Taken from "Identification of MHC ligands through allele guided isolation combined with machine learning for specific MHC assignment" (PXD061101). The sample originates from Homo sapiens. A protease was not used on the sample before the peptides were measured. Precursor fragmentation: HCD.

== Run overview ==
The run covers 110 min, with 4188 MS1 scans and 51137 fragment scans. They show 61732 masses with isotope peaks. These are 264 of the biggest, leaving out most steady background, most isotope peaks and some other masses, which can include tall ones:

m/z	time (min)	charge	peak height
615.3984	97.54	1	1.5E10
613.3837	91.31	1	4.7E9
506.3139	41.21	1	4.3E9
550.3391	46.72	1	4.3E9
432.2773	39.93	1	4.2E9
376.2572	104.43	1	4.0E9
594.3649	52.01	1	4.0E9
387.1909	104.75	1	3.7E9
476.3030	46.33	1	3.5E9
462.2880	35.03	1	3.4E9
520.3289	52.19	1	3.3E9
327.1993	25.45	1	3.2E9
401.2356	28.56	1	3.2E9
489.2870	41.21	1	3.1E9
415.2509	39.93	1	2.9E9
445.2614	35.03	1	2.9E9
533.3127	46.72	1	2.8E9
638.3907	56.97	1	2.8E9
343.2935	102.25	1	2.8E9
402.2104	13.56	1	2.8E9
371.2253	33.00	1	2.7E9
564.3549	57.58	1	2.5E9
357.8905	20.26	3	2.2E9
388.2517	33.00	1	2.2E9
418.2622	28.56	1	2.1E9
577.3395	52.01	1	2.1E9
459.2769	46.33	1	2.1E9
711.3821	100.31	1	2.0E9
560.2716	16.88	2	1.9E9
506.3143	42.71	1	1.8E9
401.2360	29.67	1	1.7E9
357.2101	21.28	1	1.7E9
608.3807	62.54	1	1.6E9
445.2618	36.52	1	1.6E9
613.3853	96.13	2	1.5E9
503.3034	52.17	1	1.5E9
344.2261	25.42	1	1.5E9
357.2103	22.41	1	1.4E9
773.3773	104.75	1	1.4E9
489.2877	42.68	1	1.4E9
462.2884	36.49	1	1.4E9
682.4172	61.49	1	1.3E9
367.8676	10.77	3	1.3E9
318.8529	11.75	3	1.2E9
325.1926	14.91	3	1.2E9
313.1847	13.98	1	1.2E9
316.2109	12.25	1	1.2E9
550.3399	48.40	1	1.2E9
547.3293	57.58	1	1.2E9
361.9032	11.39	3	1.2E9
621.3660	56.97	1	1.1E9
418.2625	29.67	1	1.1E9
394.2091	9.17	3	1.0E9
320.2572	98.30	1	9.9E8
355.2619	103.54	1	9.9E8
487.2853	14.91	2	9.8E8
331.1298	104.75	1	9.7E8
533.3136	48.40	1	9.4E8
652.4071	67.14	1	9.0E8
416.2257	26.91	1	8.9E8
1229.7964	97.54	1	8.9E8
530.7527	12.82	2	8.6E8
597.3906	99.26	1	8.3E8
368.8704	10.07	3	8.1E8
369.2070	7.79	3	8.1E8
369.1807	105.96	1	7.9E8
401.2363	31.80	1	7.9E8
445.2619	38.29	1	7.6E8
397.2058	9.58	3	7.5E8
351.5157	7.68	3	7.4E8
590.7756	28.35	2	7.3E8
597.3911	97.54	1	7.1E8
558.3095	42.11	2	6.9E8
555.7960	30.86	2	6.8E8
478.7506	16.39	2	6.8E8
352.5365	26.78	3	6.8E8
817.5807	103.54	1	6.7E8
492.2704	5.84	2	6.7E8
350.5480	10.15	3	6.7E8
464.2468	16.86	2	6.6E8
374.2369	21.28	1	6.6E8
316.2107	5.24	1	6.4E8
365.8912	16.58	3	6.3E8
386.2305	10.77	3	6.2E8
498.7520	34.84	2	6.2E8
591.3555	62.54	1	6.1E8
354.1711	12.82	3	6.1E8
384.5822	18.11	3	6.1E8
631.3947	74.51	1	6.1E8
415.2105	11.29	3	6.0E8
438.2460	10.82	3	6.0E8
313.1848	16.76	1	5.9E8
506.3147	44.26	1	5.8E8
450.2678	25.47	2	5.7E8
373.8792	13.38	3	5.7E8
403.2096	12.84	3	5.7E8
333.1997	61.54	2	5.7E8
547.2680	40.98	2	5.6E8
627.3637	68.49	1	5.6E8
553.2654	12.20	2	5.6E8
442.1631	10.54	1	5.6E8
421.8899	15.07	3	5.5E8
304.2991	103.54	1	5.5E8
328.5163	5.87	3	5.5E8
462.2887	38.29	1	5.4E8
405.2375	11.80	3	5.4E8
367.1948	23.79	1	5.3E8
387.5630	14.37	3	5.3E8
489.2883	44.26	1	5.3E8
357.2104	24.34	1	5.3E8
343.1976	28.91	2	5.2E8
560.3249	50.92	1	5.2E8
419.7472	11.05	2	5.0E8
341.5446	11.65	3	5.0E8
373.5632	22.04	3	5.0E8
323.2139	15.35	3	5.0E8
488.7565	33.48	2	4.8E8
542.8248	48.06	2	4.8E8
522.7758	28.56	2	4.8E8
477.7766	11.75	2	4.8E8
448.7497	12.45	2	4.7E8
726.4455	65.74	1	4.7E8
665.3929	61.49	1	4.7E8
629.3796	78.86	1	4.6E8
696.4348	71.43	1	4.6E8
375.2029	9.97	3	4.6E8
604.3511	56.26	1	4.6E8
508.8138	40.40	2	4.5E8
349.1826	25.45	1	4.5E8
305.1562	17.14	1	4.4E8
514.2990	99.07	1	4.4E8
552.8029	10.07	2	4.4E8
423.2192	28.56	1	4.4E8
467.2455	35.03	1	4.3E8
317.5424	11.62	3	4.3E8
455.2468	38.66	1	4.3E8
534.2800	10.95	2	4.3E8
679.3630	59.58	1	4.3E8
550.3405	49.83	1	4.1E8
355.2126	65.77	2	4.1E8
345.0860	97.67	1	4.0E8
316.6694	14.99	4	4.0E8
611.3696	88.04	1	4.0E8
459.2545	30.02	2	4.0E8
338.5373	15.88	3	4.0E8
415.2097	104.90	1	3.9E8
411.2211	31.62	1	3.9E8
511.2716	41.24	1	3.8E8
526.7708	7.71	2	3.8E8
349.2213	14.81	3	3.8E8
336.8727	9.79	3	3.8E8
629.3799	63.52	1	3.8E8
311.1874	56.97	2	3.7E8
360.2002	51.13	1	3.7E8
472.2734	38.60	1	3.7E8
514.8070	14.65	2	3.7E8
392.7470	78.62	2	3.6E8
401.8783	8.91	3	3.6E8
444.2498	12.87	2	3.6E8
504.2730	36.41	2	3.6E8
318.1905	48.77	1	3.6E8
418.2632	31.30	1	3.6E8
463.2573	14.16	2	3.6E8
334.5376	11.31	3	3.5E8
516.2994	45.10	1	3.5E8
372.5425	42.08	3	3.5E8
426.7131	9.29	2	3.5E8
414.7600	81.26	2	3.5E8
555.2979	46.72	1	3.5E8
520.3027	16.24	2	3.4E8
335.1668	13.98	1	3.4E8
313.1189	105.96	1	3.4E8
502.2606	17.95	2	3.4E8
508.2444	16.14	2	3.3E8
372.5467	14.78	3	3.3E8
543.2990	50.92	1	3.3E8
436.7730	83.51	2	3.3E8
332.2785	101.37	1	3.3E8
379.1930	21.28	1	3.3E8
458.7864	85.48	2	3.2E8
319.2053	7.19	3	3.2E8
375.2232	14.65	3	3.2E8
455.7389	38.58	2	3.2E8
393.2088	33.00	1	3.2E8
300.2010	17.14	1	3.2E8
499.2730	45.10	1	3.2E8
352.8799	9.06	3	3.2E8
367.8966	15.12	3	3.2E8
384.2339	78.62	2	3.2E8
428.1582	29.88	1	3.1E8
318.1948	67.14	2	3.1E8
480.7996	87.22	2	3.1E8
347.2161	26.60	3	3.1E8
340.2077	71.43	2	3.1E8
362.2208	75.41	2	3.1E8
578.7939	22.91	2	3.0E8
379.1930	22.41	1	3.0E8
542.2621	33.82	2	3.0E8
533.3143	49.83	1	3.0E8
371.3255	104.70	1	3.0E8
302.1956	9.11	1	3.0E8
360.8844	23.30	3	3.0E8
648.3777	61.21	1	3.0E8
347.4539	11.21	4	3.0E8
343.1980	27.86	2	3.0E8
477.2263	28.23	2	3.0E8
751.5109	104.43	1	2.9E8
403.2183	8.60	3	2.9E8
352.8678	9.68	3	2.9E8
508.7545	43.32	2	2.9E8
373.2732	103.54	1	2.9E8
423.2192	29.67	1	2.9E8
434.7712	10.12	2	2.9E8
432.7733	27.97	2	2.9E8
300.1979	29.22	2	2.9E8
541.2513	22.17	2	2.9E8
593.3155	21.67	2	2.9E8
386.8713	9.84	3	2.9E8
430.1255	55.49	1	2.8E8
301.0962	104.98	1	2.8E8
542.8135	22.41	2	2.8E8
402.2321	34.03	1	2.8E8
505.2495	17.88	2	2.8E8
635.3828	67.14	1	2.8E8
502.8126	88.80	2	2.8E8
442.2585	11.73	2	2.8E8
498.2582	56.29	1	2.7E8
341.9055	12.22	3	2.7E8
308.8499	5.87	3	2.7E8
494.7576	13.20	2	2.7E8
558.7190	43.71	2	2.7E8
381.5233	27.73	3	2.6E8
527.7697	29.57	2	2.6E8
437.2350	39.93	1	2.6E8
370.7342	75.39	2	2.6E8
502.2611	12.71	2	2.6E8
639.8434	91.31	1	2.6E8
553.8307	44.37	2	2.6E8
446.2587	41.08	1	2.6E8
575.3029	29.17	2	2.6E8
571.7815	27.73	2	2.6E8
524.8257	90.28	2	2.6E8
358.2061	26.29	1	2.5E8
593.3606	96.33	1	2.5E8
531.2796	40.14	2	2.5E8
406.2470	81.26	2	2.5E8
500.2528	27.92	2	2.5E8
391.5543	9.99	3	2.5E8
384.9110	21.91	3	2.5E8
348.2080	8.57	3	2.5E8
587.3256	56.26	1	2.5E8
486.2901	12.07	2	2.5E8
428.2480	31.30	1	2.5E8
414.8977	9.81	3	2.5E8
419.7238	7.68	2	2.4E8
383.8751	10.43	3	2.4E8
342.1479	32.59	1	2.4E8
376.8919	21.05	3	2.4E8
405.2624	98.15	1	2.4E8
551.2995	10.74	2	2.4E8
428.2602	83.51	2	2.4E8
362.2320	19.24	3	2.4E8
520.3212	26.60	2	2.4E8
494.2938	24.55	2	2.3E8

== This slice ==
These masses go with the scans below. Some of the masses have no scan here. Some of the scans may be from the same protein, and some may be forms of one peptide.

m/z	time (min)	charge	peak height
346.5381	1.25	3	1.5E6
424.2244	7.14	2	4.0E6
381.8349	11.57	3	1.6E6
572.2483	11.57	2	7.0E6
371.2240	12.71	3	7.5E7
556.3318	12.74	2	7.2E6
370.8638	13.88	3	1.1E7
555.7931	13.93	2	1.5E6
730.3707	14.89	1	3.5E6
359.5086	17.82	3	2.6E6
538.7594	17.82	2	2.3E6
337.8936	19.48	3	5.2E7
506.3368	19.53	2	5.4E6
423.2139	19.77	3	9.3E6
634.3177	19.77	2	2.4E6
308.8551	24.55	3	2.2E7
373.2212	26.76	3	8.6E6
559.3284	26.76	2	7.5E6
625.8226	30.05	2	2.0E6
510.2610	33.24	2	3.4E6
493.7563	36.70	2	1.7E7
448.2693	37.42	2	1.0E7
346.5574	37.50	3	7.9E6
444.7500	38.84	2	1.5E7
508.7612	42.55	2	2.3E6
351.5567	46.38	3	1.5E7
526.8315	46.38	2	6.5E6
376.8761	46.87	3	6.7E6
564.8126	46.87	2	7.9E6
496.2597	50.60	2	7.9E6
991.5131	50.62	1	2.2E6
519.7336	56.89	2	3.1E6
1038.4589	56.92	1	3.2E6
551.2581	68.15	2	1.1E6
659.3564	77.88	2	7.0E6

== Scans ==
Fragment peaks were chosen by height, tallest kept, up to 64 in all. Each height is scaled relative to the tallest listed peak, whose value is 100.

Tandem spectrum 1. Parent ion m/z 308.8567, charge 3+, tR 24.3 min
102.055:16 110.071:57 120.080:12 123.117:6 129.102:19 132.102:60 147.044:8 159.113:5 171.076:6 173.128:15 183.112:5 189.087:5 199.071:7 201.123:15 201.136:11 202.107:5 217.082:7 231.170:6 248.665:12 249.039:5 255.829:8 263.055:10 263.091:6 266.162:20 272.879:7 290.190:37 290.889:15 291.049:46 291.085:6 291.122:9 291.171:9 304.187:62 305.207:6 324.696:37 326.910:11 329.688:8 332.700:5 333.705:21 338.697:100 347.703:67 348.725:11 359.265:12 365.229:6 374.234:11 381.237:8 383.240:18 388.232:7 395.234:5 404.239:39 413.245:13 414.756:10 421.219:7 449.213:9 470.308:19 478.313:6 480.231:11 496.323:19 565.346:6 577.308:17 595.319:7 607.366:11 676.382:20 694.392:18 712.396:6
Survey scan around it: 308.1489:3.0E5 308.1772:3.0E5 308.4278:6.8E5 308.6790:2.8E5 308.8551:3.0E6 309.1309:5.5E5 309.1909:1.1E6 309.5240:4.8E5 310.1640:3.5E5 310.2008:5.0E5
Proposed sequence: VESLHKVL
Match probability: 0.90
Protein: Nucleoporin p54 (NUP54, Q7Z3B4)
Peak identities: Imm-E 102.055; Imm-H 110.071; y1 132.102; int(ES-28) 189.087; int(ES-18) 199.071; a2 201.123; int(ES) 217.082; y2 231.170; y4^2+ 248.665; int(HK) 266.162; y5^2+ 305.207; y6^2+ 348.725; y3 359.265; int(HKV) 365.229; y7-18^2+ 404.239; y7^2+ 413.245; y4-18 478.313; y4 496.323; b6-18 676.382; b6 694.392

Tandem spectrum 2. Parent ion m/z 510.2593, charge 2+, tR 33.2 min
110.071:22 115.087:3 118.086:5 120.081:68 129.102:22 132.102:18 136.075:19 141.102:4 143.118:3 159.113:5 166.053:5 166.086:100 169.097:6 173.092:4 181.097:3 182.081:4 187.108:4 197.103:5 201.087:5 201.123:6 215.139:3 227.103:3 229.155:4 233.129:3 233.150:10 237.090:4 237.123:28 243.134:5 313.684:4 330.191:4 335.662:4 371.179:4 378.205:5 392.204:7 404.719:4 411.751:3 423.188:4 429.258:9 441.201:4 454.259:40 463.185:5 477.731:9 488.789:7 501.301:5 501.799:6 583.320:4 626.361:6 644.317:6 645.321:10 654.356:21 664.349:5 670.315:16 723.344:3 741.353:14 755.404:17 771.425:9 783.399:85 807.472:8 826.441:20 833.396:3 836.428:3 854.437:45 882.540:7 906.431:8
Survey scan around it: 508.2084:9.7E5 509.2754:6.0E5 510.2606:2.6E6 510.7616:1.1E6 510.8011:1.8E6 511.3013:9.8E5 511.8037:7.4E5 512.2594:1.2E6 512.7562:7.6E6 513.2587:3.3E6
Proposed sequence: LPRESAEAF
Match probability: 0.98
Protein: Purine nucleoside phosphorylase LACC1 (LACC1, Q8IV20)
Peak identities: Imm-F 120.081; y1 166.086; int(AE-28) 173.092; int(AE) 201.087; y2 237.123; b7^2+ 392.204; b5 583.320; a6 626.361; b6 654.356; int(PRESAE) 670.315; a7 755.404; b7 783.399; a8 826.441; b8-18 836.428; b8 854.437; y8 906.431

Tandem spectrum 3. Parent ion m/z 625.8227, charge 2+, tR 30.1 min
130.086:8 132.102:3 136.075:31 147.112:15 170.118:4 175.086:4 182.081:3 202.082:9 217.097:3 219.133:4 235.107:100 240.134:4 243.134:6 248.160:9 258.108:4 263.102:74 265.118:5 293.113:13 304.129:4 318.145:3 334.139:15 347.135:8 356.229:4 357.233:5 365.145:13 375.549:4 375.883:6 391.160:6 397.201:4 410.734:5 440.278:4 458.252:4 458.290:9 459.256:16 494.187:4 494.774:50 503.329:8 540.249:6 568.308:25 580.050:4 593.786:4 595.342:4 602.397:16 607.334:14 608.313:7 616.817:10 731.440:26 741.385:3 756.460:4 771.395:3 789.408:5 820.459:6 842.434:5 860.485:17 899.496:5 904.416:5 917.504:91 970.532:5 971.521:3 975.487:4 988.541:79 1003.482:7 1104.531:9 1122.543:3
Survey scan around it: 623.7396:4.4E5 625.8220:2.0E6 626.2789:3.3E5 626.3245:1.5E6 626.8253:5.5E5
Proposed sequence: DFAGEEVRVTK
Match probability: 0.99
Protein: Craniofacial development protein 1 (CFDP1, Q9UEE9)
Peak identities: y1-17 130.086; y1 147.112; a2 235.107; y2 248.160; int(AGE) 258.108; b2 263.102; b3 334.139; b4 391.160; y8^2+ 459.256; y9^2+ 494.774; y4 503.329; y10^2+ 568.308; y5 602.397; precursor-18^2+ 616.817; y6 731.440; y7 860.485; y8-18 899.496; b8 904.416; y8 917.504; y9-18 970.532; y9-17 971.521; a9 975.487; y9 988.541; b9 1003.482; b10 1104.531

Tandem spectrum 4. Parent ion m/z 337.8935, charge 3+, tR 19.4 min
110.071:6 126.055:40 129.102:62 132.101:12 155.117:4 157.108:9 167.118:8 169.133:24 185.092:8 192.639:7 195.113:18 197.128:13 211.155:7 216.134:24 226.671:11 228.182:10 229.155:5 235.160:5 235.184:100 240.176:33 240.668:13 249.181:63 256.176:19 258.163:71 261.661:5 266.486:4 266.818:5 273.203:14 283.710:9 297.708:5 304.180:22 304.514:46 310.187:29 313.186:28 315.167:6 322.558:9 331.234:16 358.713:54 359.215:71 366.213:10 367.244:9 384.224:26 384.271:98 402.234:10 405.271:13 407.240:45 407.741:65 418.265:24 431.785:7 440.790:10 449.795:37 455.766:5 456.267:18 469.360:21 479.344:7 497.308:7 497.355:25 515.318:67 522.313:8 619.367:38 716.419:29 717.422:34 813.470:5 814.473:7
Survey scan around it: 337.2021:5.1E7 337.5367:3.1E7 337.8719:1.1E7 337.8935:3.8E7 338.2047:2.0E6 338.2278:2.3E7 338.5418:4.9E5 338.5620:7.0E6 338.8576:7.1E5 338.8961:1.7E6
Proposed sequence: RVKLPSKAL
Match probability: 0.99
Protein: Striatin-4 (STRN4, Q9NRL3)
Peak identities: y1 132.101; b3^2+ 192.639; a2 228.182; b4-18^2+ 240.176; b4-17^2+ 240.668; b4^2+ 249.181; b2 256.176; y5^2+ 258.163; b5^2+ 297.708; int(PSK) 313.186; y3 331.234; b3-17 367.244; int(PSKA) 384.224; b3 384.271; b7^2+ 405.271; y4 418.265; b8-18^2+ 431.785; b8^2+ 440.790; a4 469.360; b4-18 479.344; y5-18 497.308; b4 497.355; y5 515.318
Likely co-fragmented peptide: VPPPPHRPL, charge 3, m/z 337.20; its peaks: b2 197.128; y2 229.155; y4 522.313; y5 619.367; y6 716.419; y7 813.470

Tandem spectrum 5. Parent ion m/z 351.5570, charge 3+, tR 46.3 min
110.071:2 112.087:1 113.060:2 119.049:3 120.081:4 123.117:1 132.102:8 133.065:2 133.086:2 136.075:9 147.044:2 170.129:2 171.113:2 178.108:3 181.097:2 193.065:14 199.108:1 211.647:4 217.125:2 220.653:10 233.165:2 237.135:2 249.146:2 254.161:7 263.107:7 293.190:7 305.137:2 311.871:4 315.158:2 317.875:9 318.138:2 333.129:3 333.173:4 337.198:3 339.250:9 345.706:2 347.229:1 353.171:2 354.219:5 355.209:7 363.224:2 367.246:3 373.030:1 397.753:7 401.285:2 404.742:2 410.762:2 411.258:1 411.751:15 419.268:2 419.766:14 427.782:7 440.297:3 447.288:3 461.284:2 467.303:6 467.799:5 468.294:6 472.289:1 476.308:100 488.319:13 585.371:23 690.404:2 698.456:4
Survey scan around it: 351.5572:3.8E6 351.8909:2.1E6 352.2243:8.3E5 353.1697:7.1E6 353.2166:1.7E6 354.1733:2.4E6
Proposed sequence: TPRIPSRLL
Match probability: 0.99
Protein: Ephrin-A5 (EFNA5, P52803)
Peak identities: Imm-R-17 112.087; y1 132.102; a2 171.113; b3^2+ 178.108; b2-18 181.097; b2 199.108; int(PR) 254.161; y5^2+ 293.190; y8^3+ 317.875; b3-18 337.198; b3 355.209; int(PRI) 367.246; y3 401.285; b7^2+ 404.742; y7-17^2+ 419.268; y7^2+ 427.782; a4 440.297; b8^2+ 461.284; y8-18^2+ 467.303; y8-17^2+ 467.799; b4 468.294; y8^2+ 476.308; y4 488.319; y5 585.371; y6 698.456

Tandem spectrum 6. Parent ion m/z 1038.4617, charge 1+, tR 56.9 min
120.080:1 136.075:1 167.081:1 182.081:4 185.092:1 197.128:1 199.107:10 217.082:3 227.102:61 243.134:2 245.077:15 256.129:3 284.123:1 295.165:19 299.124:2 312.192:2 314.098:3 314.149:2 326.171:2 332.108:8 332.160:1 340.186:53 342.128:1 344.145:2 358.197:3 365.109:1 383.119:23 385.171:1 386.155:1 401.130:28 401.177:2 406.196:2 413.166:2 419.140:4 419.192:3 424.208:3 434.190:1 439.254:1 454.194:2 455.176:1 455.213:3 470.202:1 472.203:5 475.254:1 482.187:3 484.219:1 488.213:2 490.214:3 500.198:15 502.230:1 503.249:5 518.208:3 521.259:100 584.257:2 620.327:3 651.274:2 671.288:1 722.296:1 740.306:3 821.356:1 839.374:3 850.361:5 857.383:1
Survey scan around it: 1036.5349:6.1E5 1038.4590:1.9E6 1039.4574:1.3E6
Proposed sequence: DESSVPELY
Match probability: 0.99
Protein: Fibronectin type-III domain-containing protein 3A (FNDC3A, Q9Y2H6)
Peak identities: Imm-Y 136.075; y1 182.081; int(VP) 197.128; int(PE-28) 199.107; a2 217.082; int(PE) 227.102; int(EL) 243.134; b2 245.077; y2 295.165; int(VPE) 326.171; b3 332.108; int(PEL) 340.186; b4-18 401.130; y3-18 406.196; b4 419.140; y3 424.208; int(VPEL) 439.254; a5 490.214; b5-18 500.198; y4-18 503.249; b5 518.208; y4 521.259; y5 620.327; b8-18 839.374; b8 857.383

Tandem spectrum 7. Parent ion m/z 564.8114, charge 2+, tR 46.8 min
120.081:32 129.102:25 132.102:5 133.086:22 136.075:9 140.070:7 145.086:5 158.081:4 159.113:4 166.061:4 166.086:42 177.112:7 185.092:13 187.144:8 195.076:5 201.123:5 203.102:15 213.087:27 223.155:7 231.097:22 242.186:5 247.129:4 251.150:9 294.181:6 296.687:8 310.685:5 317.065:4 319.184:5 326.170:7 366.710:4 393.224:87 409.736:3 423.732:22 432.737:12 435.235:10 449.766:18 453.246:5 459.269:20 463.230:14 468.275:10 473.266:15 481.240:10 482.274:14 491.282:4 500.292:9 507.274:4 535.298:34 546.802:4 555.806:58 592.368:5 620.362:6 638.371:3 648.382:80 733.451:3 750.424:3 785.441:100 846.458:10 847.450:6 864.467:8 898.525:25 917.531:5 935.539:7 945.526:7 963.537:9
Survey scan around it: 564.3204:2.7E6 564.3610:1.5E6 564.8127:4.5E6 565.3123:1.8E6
Proposed sequence: ETIHIRGGVF
Match probability: 0.99
Protein: Nucleoporin p54 (NUP54, Q7Z3B4)
Peak identities: Imm-F 120.081; y1 166.086; a2 203.102; b2-18 213.087; int(IH-28) 223.155; b2 231.097; int(IH) 251.150; b3-18 326.170; b6-18^2+ 366.710; y7^2+ 393.224; b8-18^2+ 423.732; b8^2+ 432.737; y8^2+ 449.766; a4 453.246; b4-18 463.230; b9-18^2+ 473.266; b4 481.240; b9^2+ 482.274; y9-18^2+ 491.282; y9^2+ 500.292; y5 535.298; precursor-18^2+ 555.806; y6 648.382; b6 750.424; y7 785.441; b8-18 846.458; b8 864.467; y8 898.525; a9 935.539; b9-18 945.526; b9 963.537

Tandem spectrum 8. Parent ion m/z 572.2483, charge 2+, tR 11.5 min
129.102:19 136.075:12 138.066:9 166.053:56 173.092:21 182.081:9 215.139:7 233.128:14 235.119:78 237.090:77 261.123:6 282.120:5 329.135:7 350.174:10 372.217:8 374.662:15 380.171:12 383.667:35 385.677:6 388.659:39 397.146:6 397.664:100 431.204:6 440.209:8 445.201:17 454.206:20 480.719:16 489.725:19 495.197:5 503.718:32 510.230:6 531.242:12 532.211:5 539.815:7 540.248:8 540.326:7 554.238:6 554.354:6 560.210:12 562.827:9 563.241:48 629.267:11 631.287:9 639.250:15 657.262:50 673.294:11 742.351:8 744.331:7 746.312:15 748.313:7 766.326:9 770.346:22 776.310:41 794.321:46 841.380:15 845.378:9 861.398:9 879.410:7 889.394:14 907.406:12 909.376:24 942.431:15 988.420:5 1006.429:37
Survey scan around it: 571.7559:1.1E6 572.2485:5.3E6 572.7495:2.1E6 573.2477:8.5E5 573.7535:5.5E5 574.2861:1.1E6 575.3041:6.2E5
Proposed sequence: HPYDSGHIAM[Oxidation]
Match probability: 0.99
Protein: Geranylgeranyl transferase type-1 subunit beta (PGGT1B, P53609)
Peak identities: Imm-Y 136.075; y1 166.053; y2-64 173.092; int(PY-28) 233.128; b2 235.119; y2 237.090; int(PY) 261.123; int(SGH) 282.120; b6^2+ 329.135; y3 350.174; b3-18 380.171; b7-18^2+ 388.659; int(DSGH) 397.146; b7^2+ 397.664; b8-18^2+ 445.201; b8^2+ 454.206; b9-18^2+ 480.719; b9^2+ 489.725; b4-18 495.197; y9^2+ 503.718; precursor-64^2+ 540.248; precursor-18^2+ 563.241; a6 629.267; y6 631.287; b6-18 639.250; b6 657.262; y7 746.312; a7 766.326; b7-18 776.310; b7 794.321; y8-64 845.378; a8 879.410; b8-18 889.394; b8 907.406; y8 909.376; y9-64 942.431; y9-18 988.420; y9 1006.429

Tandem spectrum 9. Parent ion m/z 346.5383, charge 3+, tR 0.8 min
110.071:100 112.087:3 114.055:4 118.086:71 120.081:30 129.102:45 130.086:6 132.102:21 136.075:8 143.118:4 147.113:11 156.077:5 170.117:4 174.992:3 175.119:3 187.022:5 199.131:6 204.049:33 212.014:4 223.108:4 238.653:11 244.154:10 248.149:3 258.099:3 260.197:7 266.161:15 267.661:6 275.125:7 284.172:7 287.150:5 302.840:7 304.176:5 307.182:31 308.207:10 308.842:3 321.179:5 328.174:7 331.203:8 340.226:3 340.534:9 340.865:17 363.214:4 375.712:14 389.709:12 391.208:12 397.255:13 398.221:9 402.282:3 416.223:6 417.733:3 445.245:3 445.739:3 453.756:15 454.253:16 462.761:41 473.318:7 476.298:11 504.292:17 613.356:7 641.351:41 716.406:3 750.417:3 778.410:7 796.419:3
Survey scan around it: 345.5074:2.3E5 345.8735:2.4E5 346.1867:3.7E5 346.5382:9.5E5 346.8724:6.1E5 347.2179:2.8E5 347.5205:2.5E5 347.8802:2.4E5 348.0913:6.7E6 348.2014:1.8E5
Proposed sequence: FRSLHHKL
Match probability: 0.99
Protein: Sorting nexin-29 (SNX29, Q8TEQ0)
Peak identities: Imm-H 110.071; Imm-R-17 112.087; Imm-F 120.081; y1 132.102; y3^2+ 199.131; y2 260.197; int(HK) 266.161; y4^2+ 267.661; int(HH) 275.125; b2-17 287.150; b2 304.176; b5^2+ 321.179; precursor-18^3+ 340.534; precursor-17^3+ 340.865; a3 363.214; b6^2+ 389.709; b3 391.208; y3 397.255; b7-17^2+ 445.245; b7^2+ 453.756; a4 476.298; b4 504.292; a5 613.356; b5 641.351; a6 750.417; b6 778.410

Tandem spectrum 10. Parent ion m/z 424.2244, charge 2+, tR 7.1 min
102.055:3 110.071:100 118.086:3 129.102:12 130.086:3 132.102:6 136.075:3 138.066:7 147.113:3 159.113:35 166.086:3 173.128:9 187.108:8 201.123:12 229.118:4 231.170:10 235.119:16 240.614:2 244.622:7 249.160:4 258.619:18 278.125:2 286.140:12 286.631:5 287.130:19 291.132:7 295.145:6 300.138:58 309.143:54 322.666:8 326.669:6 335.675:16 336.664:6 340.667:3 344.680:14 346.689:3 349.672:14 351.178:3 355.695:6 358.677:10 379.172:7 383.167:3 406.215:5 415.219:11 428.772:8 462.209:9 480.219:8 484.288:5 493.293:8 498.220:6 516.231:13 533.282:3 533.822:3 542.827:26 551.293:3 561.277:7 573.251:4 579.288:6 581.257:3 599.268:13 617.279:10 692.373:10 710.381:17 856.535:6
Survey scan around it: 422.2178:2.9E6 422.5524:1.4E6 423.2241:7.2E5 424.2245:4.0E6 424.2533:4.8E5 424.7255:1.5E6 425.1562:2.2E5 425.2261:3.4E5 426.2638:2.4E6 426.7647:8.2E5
Proposed sequence: HPGSHTVL
Match probability: 0.99
Protein: Fibronectin type-III domain-containing protein 3A (FNDC3A, Q9Y2H6)
Peak identities: Imm-H 110.071; y1 132.102; int(TV-28) 173.128; int(TV) 201.123; y2 231.170; b2 235.119; b5^2+ 258.619; b6-18^2+ 300.138; b6^2+ 309.143; y7-18^2+ 346.689; b7-18^2+ 349.672; a4 351.178; y7^2+ 355.695; b7^2+ 358.677; b4 379.172; int(GSHT) 383.167; precursor-18^2+ 415.219; int(PGSHT) 480.219; b5-18 498.220; b5 516.231; int(PGSHTV) 579.288; b6-18 599.268; b6 617.279; y7-18 692.373; y7 710.381

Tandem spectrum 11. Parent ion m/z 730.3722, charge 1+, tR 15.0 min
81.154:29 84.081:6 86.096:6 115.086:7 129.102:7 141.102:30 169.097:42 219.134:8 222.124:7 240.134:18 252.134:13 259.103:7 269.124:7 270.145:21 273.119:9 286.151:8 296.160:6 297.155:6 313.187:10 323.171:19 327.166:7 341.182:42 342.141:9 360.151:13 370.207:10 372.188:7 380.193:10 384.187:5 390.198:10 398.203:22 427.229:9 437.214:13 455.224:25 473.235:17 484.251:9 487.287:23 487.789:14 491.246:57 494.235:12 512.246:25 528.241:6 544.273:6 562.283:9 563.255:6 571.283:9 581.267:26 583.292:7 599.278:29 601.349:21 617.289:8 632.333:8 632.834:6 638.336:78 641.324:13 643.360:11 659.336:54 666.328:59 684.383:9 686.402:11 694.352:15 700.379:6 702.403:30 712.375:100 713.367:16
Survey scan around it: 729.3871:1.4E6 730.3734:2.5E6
Proposed sequence: APATGGGSL
Match probability: 0.99
Protein: Apolipoprotein L6 (APOL6, Q9BWW8)
Peak identities: Imm-L/I 86.096; a2 141.102; b2 169.097; y2 219.134; b3 240.134; int(PAT-18) 252.134; int(GGGS) 259.103; int(PAT) 270.145; int(TGGG) 273.119; a4 313.187; b4-18 323.171; int(PATG) 327.166; b4 341.182; a5 370.207; y5-18 372.188; b5-18 380.193; int(PATGG) 384.187; y5 390.198; b5 398.203; a6 427.229; b6-18 437.214; b6 455.224; y6-18 473.235; a7 484.251; y6 491.246; b7-18 494.235; b7 512.246; y7-18 544.273; y7 562.283; a8 571.283; b8-18 581.267; b8 599.278; y8-18 641.324; y8 659.336

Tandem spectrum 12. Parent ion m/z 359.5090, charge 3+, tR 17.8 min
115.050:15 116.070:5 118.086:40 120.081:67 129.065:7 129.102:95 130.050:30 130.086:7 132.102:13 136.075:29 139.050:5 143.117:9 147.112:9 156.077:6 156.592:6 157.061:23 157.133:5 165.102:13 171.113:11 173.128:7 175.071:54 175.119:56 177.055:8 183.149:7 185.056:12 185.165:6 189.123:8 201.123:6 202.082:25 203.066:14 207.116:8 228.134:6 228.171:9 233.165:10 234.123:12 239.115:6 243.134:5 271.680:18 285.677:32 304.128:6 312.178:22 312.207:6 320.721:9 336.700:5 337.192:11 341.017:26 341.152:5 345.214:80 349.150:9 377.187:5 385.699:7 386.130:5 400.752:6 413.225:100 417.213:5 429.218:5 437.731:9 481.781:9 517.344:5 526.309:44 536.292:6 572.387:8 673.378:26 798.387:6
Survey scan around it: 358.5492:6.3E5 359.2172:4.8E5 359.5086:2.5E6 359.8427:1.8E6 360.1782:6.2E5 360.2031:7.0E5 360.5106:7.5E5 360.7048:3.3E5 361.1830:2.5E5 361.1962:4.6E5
Proposed sequence: DSSNFITHR
Match probability: 0.99
Protein: Zinc finger and SCAN domain-containing protein 29 (ZSCAN29, Q8IWY8)
Peak identities: Imm-F 120.081; y2^2+ 156.592; a2 175.071; y1 175.119; b2-18 185.056; b2 203.066; y3^2+ 207.116; y2 312.178; y5^2+ 337.192; int(SNF) 349.150; y6-17^2+ 385.699; b4-18 386.130; y3 413.225; y7-17^2+ 429.218; y7^2+ 437.731; y4 526.309; y5 673.378

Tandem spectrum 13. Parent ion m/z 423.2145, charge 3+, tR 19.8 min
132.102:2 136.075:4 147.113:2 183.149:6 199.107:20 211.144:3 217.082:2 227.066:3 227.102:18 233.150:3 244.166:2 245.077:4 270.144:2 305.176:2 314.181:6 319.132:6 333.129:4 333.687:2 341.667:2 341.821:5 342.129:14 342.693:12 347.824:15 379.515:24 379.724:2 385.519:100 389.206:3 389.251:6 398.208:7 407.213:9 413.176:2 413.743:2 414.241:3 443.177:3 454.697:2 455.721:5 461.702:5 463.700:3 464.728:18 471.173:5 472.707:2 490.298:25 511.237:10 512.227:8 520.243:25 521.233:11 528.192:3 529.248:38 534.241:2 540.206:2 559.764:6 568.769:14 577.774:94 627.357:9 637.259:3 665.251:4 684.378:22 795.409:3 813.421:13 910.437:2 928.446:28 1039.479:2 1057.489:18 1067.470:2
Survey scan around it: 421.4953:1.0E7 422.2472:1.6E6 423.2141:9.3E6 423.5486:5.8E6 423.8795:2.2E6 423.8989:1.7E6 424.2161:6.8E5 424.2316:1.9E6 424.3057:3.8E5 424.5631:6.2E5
Proposed sequence: LPEDEGHTRTL
Match probability: 0.99
Protein: Bromodomain-containing protein 7 (BRD7, Q9NPI1)
Peak identities: y1 132.102; a2 183.149; int(PE-28) 199.107; b2 211.144; int(ED-28) 217.082; int(ED-18) 227.066; int(PE) 227.102; y2 233.150; int(ED) 245.077; y5-18^2+ 305.176; y5^2+ 314.181; y6-18^2+ 333.687; int(PED) 342.129; y6^2+ 342.693; y10^3+ 385.519; y3 389.251; y7-18^2+ 398.208; y7^2+ 407.213; y8-18^2+ 455.721; y8^2+ 464.728; int(PEDE) 471.173; y4 490.298; y9-18^2+ 520.243; int(PEDEG) 528.192; y9^2+ 529.248; b10-18^2+ 559.764; b10^2+ 568.769; y10^2+ 577.774; y5 627.357; int(PEDEGH) 665.251; y6 684.378; y7-18 795.409; y7 813.421; y8-18 910.437; y8 928.446; y9-18 1039.479; y9 1057.489

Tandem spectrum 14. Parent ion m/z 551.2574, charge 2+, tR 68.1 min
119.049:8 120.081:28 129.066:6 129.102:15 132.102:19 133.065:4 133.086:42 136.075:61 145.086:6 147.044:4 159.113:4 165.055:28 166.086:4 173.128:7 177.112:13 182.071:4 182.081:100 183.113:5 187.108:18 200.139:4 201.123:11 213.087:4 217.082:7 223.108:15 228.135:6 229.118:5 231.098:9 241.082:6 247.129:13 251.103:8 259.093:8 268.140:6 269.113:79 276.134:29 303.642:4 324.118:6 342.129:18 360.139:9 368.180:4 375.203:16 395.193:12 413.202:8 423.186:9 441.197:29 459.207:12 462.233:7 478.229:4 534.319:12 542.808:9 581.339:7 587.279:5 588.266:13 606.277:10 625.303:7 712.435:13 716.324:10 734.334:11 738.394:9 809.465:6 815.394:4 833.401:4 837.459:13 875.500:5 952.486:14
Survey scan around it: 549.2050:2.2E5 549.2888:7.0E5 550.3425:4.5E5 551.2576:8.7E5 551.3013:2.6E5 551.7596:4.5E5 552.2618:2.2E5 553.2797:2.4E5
Proposed sequence: EETVFQVSY
Match probability: 0.99
Protein: Meiosis regulator and mRNA stability factor 1 (MARF1, Q9Y4F3)
Peak identities: Imm-F 120.081; Imm-Y 136.075; int(VS-28) 159.113; int(TV-28) 173.128; y1 182.081; int(TV-18) 183.113; int(VS) 187.108; int(QV-28) 200.139; int(TV) 201.123; int(QV) 228.135; a2 231.098; b2-18 241.082; y2-18 251.103; b2 259.093; y2 269.113; int(FQ) 276.134; b3-18 342.129; b3 360.139; y3 368.180; int(VFQ) 375.203; b4-18 441.197; b4 459.207; int(FQVS) 462.233; y4-18 478.229; b5-18 588.266; b5 606.277; y5-18 625.303; b6-18 716.324; b6 734.334; b7-18 815.394; b7 833.401

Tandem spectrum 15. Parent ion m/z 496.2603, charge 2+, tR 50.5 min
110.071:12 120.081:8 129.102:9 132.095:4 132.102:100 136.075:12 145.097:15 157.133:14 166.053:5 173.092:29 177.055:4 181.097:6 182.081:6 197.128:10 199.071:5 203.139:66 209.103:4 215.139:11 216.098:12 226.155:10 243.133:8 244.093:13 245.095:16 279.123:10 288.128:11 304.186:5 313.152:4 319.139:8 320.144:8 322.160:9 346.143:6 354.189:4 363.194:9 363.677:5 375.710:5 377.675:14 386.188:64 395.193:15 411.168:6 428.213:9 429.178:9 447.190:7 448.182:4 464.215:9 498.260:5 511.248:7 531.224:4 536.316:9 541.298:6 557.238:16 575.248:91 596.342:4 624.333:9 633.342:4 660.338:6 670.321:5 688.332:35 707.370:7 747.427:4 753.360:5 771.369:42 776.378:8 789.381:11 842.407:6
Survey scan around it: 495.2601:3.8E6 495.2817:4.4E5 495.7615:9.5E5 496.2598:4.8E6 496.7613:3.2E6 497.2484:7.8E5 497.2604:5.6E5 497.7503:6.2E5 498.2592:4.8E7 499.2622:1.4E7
Proposed sequence: ELNMSLTAL
Match probability: 0.99
Protein: Tektin-4 (TEKT4, Q8WW24)
Peak identities: y1 132.102; int(TA-28) 145.097; int(TA) 173.092; y2 203.139; a2 215.139; b2 243.133; y3 304.186; b5-18 557.238; b5 575.248; a6 660.338; b6-18 670.321; b6 688.332; b7-18 771.369; b7 789.381; b8-18 842.407

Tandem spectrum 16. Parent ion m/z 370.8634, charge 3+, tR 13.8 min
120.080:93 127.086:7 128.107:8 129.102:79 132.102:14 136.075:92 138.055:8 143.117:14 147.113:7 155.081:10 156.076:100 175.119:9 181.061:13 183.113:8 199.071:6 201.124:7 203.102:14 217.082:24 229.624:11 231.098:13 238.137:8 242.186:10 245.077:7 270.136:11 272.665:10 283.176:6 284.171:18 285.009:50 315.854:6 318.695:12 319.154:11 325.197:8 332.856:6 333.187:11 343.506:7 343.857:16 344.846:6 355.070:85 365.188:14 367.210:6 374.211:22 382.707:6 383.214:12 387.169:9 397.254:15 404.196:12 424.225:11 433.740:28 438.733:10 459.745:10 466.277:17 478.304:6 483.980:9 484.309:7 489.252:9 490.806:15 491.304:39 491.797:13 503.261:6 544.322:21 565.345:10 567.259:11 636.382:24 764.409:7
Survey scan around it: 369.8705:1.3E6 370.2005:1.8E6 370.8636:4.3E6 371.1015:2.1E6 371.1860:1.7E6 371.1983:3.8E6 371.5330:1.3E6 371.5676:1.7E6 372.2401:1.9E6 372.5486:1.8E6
Proposed sequence: KAM[Oxidation]GYFLKH
Match probability: 0.99
Protein: Lipopolysaccharide-responsive and beige-like anchor protein (LRBA, P50851)
Peak identities: Imm-F 120.080; Imm-Y 136.075; y1 156.076; b2-17 183.113; y4^2+ 272.665; b3-64 283.176; y2 284.171; precursor-17^3+ 365.188; y6^2+ 382.707; b4-17 387.169; y3 397.254; b4 404.196; int(YFL) 424.225; b5-64 503.261; y4 544.322; b5 567.259; y6 764.409

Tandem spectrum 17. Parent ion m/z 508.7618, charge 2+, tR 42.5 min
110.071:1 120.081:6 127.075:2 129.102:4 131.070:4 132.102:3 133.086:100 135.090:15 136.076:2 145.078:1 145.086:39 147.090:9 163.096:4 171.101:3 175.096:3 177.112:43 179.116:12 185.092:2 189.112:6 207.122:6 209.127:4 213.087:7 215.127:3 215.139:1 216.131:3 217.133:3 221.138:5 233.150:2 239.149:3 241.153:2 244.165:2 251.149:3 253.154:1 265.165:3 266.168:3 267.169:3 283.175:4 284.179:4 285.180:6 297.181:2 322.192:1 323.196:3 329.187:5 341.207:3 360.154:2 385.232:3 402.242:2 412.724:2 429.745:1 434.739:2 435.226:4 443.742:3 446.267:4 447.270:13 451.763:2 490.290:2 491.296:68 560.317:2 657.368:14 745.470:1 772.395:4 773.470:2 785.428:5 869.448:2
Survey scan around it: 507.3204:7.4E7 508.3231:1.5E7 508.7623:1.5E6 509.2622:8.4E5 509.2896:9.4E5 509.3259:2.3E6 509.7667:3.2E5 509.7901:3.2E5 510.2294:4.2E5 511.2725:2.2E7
Proposed sequence: FPDPNGTRL
Match probability: 0.90
Protein: WD repeat-containing protein 19 (WDR19, Q8NEZ3)
Peak identities: Imm-F 120.081; y1 132.102; y4-17^2+ 215.127; a2 217.133; y6^2+ 329.187; b3 360.154; y8^2+ 435.226; y4 446.267; y5 560.317; y6 657.368; y7 772.395; y8 869.448

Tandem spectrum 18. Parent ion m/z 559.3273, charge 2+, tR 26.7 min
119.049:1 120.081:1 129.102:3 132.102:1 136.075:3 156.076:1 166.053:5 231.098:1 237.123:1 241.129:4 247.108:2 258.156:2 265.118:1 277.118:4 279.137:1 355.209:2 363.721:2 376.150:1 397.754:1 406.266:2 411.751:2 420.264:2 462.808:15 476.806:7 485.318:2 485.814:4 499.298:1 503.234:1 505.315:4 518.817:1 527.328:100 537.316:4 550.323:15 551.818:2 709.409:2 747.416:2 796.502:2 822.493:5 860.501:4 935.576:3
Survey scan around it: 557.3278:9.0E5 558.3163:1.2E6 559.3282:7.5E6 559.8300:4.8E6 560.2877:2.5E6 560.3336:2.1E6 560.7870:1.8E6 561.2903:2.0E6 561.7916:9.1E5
Proposed sequence: TRLAQRLIM[Oxidation]
Match probability: 0.99
Protein: Sterol regulatory element-binding protein cleavage-activating protein (SCAP, Q12770)
Peak identities: y1 166.053; b2-17 241.129; b2 258.156; y2 279.137; b6-17^2+ 355.209; b6^2+ 363.721; b7-17^2+ 411.751; b7^2+ 420.264; b8^2+ 476.806; precursor-64^2+ 527.328; precursor-18^2+ 550.323; b6-17 709.409; y6 747.416; y7-64 796.502; b7-17 822.493; y7 860.501; b8-17 935.576

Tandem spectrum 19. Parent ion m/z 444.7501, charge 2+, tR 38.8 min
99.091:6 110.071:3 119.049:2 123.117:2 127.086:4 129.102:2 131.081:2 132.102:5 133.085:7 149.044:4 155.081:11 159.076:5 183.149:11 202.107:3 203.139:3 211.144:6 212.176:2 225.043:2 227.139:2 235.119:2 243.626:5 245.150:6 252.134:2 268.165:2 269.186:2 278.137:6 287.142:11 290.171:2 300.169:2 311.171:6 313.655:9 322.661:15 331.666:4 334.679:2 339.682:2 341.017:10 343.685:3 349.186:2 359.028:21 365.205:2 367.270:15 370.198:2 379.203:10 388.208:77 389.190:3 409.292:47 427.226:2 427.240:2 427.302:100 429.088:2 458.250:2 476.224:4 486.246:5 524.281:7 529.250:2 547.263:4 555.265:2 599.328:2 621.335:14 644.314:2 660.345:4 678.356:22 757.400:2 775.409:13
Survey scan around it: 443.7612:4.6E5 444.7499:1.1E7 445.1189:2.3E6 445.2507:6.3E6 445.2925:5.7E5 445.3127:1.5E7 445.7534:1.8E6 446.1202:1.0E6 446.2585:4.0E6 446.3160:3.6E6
Proposed sequence: LPGPPHSAL
Match probability: 0.99
Protein: Methyltransferase-like protein 27 (METTL27, Q8N6F8)
Peak identities: Imm-H 110.071; y1 132.102; a2 183.149; y2 203.139; b2 211.144; int(PGP) 252.134; b3 268.165; y3 290.171; b6^2+ 300.169; y6^2+ 311.171; b7-18^2+ 334.679; y7^2+ 339.682; b7^2+ 343.685; int(PGPP) 349.186; b8-18^2+ 370.198; b8^2+ 379.203; y8^2+ 388.208; int(GPPH) 389.190; y4 427.226; int(PGPPH) 486.246; y5 524.281; b6 599.328; y6 621.335; y7-18 660.345; y7 678.356; b8 757.400; y8 775.409

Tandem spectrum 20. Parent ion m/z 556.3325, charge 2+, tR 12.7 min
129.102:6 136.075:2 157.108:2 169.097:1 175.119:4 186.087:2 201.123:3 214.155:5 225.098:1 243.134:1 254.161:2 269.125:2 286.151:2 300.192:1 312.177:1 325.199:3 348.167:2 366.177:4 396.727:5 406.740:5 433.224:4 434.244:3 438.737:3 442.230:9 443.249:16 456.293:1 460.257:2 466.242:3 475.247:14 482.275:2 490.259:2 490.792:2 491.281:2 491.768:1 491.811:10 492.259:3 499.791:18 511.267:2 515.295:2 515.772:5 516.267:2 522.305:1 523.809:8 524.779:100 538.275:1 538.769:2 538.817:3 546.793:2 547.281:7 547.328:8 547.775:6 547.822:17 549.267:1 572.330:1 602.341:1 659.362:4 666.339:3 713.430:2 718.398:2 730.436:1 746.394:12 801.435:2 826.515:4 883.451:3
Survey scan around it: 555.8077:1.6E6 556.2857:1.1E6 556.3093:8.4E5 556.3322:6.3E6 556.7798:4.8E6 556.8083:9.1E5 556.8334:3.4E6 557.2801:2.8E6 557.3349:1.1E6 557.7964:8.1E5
Proposed sequence: ERIKERPAL
Match probability: 0.99
Protein: Microfibril-associated glycoprotein 3 (MFAP3, P55082)
Peak identities: b2-17 269.125; b2 286.151; y3 300.192; b6^2+ 406.740; y4 456.293; b8-17^2+ 482.275; y8^2+ 491.811; precursor-18^2+ 547.328; precursor-17^2+ 547.822; y6 713.430; y7 826.515

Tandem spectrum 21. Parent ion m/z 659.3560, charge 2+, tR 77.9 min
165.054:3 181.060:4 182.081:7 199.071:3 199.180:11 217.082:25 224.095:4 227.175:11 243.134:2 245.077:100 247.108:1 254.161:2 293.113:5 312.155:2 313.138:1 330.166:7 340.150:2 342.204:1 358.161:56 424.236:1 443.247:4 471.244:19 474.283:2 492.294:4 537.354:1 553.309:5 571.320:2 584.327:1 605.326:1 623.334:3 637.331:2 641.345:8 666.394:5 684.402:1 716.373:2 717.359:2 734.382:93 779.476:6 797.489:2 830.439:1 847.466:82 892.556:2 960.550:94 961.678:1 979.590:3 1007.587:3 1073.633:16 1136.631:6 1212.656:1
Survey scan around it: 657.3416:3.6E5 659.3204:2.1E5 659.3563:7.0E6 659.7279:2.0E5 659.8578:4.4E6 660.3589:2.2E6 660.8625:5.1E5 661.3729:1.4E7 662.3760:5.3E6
Proposed sequence: DEIILPRGLEY
Match probability: 0.99
Protein: Tumor necrosis factor receptor superfamily member 17 (TNFRSF17, Q02223)
Peak identities: y1 182.081; int(II-28) 199.180; a2 217.082; int(II) 227.175; int(EI) 243.134; b2 245.077; int(PR) 254.161; y2-18 293.113; a3 330.166; b3-18 340.150; b3 358.161; y7^2+ 424.236; a4 443.247; b4 471.244; int(PRGLE) 553.309; b5 584.327; y5 637.331; y6-18 716.373; y6-17 717.359; y6 734.382; y7-17 830.439; y7 847.466; y8 960.550; a9 979.590; b9 1007.587; y9 1073.633; b10 1136.631

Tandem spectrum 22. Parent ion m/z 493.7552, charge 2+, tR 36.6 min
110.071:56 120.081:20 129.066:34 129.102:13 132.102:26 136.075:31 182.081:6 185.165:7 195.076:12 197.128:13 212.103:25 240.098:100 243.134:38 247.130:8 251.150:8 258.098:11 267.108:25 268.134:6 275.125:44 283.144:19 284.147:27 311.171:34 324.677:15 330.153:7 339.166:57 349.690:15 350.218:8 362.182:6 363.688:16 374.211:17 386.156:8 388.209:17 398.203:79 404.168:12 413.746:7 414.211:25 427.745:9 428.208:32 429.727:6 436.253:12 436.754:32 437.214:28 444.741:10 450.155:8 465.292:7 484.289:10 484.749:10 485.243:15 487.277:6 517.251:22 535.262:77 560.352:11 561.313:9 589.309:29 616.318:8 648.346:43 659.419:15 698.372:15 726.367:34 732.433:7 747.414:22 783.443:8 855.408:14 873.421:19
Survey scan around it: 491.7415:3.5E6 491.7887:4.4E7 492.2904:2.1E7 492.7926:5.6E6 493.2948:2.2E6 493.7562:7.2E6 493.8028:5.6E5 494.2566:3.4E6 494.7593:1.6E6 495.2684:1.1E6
Proposed sequence: [Gln->pyro-Glu]-QQVLHHEL
Match probability: 0.99
Protein: Protein argonaute-2 (AGO2, Q9UKV8)
Peak identities: Imm-H 110.071; y1 132.102; a2 212.103; b2 240.098; y2-18 243.134; int(HH-28) 247.130; int(LH) 251.150; int(HE) 267.108; y4^2+ 268.134; int(HH) 275.125; a3 311.171; y5^2+ 324.677; b3 339.166; int(VLH) 350.218; b6^2+ 363.688; y6^2+ 374.211; int(HHE-18) 386.156; int(LHH) 388.209; y3 398.203; int(HHE) 404.168; b7^2+ 428.208; y7-17^2+ 429.727; precursor-18^2+ 484.749; precursor-17^2+ 485.243; int(VLHH) 487.277; y4-18 517.251; y4 535.262; a5 561.313; b5 589.309; y5 648.346; a6 698.372; b6 726.367; y6 747.414; b7 855.408

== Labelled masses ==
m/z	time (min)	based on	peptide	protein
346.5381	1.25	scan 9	FRSLHHKL	SNX29
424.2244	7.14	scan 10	HPGSHTVL	FNDC3A
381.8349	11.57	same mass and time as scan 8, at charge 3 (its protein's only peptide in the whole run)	HPYDSGHIAM[Oxidation]	PGGT1B (rests on one peptide)
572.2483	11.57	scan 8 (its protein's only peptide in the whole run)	HPYDSGHIAM[Oxidation]	PGGT1B (rests on one peptide)
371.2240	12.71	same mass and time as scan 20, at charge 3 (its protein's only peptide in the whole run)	ERIKERPAL	MFAP3 (rests on one peptide)
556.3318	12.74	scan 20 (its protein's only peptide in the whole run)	ERIKERPAL	MFAP3 (rests on one peptide)
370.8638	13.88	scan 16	KAM[Oxidation]GYFLKH	LRBA
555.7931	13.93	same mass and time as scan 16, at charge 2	KAM[Oxidation]GYFLKH	LRBA
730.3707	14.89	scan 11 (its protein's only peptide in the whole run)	APATGGGSL	APOL6 (rests on one peptide)
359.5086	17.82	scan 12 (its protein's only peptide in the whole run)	DSSNFITHR	ZSCAN29 (rests on one peptide)
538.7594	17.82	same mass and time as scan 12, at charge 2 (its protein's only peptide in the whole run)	DSSNFITHR	ZSCAN29 (rests on one peptide)
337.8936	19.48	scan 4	RVKLPSKAL	STRN4
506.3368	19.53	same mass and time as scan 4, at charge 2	RVKLPSKAL	STRN4
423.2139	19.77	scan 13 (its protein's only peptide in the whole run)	LPEDEGHTRTL	BRD7 (rests on one peptide)
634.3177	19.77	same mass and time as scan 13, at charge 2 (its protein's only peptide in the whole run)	LPEDEGHTRTL	BRD7 (rests on one peptide)
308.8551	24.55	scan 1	VESLHKVL	NUP54
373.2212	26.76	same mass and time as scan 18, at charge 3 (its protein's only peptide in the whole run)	TRLAQRLIM[Oxidation]	SCAP (rests on one peptide)
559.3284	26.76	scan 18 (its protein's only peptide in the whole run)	TRLAQRLIM[Oxidation]	SCAP (rests on one peptide)
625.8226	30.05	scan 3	DFAGEEVRVTK	CFDP1
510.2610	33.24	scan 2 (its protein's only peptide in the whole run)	LPRESAEAF	LACC1 (rests on one peptide)
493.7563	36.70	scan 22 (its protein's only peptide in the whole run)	[Gln->pyro-Glu]-QQVLHHEL	AGO2 (rests on one peptide)
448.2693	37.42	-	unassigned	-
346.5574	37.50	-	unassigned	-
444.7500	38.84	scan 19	LPGPPHSAL	METTL27
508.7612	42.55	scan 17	FPDPNGTRL	WDR19
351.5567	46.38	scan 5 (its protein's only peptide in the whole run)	TPRIPSRLL	EFNA5 (rests on one peptide)
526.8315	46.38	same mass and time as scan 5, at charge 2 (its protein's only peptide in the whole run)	TPRIPSRLL	EFNA5 (rests on one peptide)
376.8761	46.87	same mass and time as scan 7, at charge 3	ETIHIRGGVF	NUP54
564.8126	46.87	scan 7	ETIHIRGGVF	NUP54
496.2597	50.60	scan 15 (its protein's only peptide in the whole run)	ELNMSLTAL	TEKT4 (rests on one peptide)
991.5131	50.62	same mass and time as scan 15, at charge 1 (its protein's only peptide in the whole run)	ELNMSLTAL	TEKT4 (rests on one peptide)
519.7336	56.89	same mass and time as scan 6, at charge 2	DESSVPELY	FNDC3A
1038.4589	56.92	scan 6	DESSVPELY	FNDC3A
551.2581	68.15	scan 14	EETVFQVSY	MARF1
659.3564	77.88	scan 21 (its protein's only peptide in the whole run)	DEIILPRGLEY	TNFRSF17 (rests on one peptide)

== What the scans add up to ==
- Scans 1 and 7: 2 peptides of Nucleoporin p54 (NUP54, Q7Z3B4). These scans cover residues 210-217 and 497-506 of its 507 residues.
- Scans 6 and 10: 2 peptides of Fibronectin type-III domain-containing protein 3A (FNDC3A, Q9Y2H6). These scans cover residues 104-111 and 298-306 of its 1198 residues.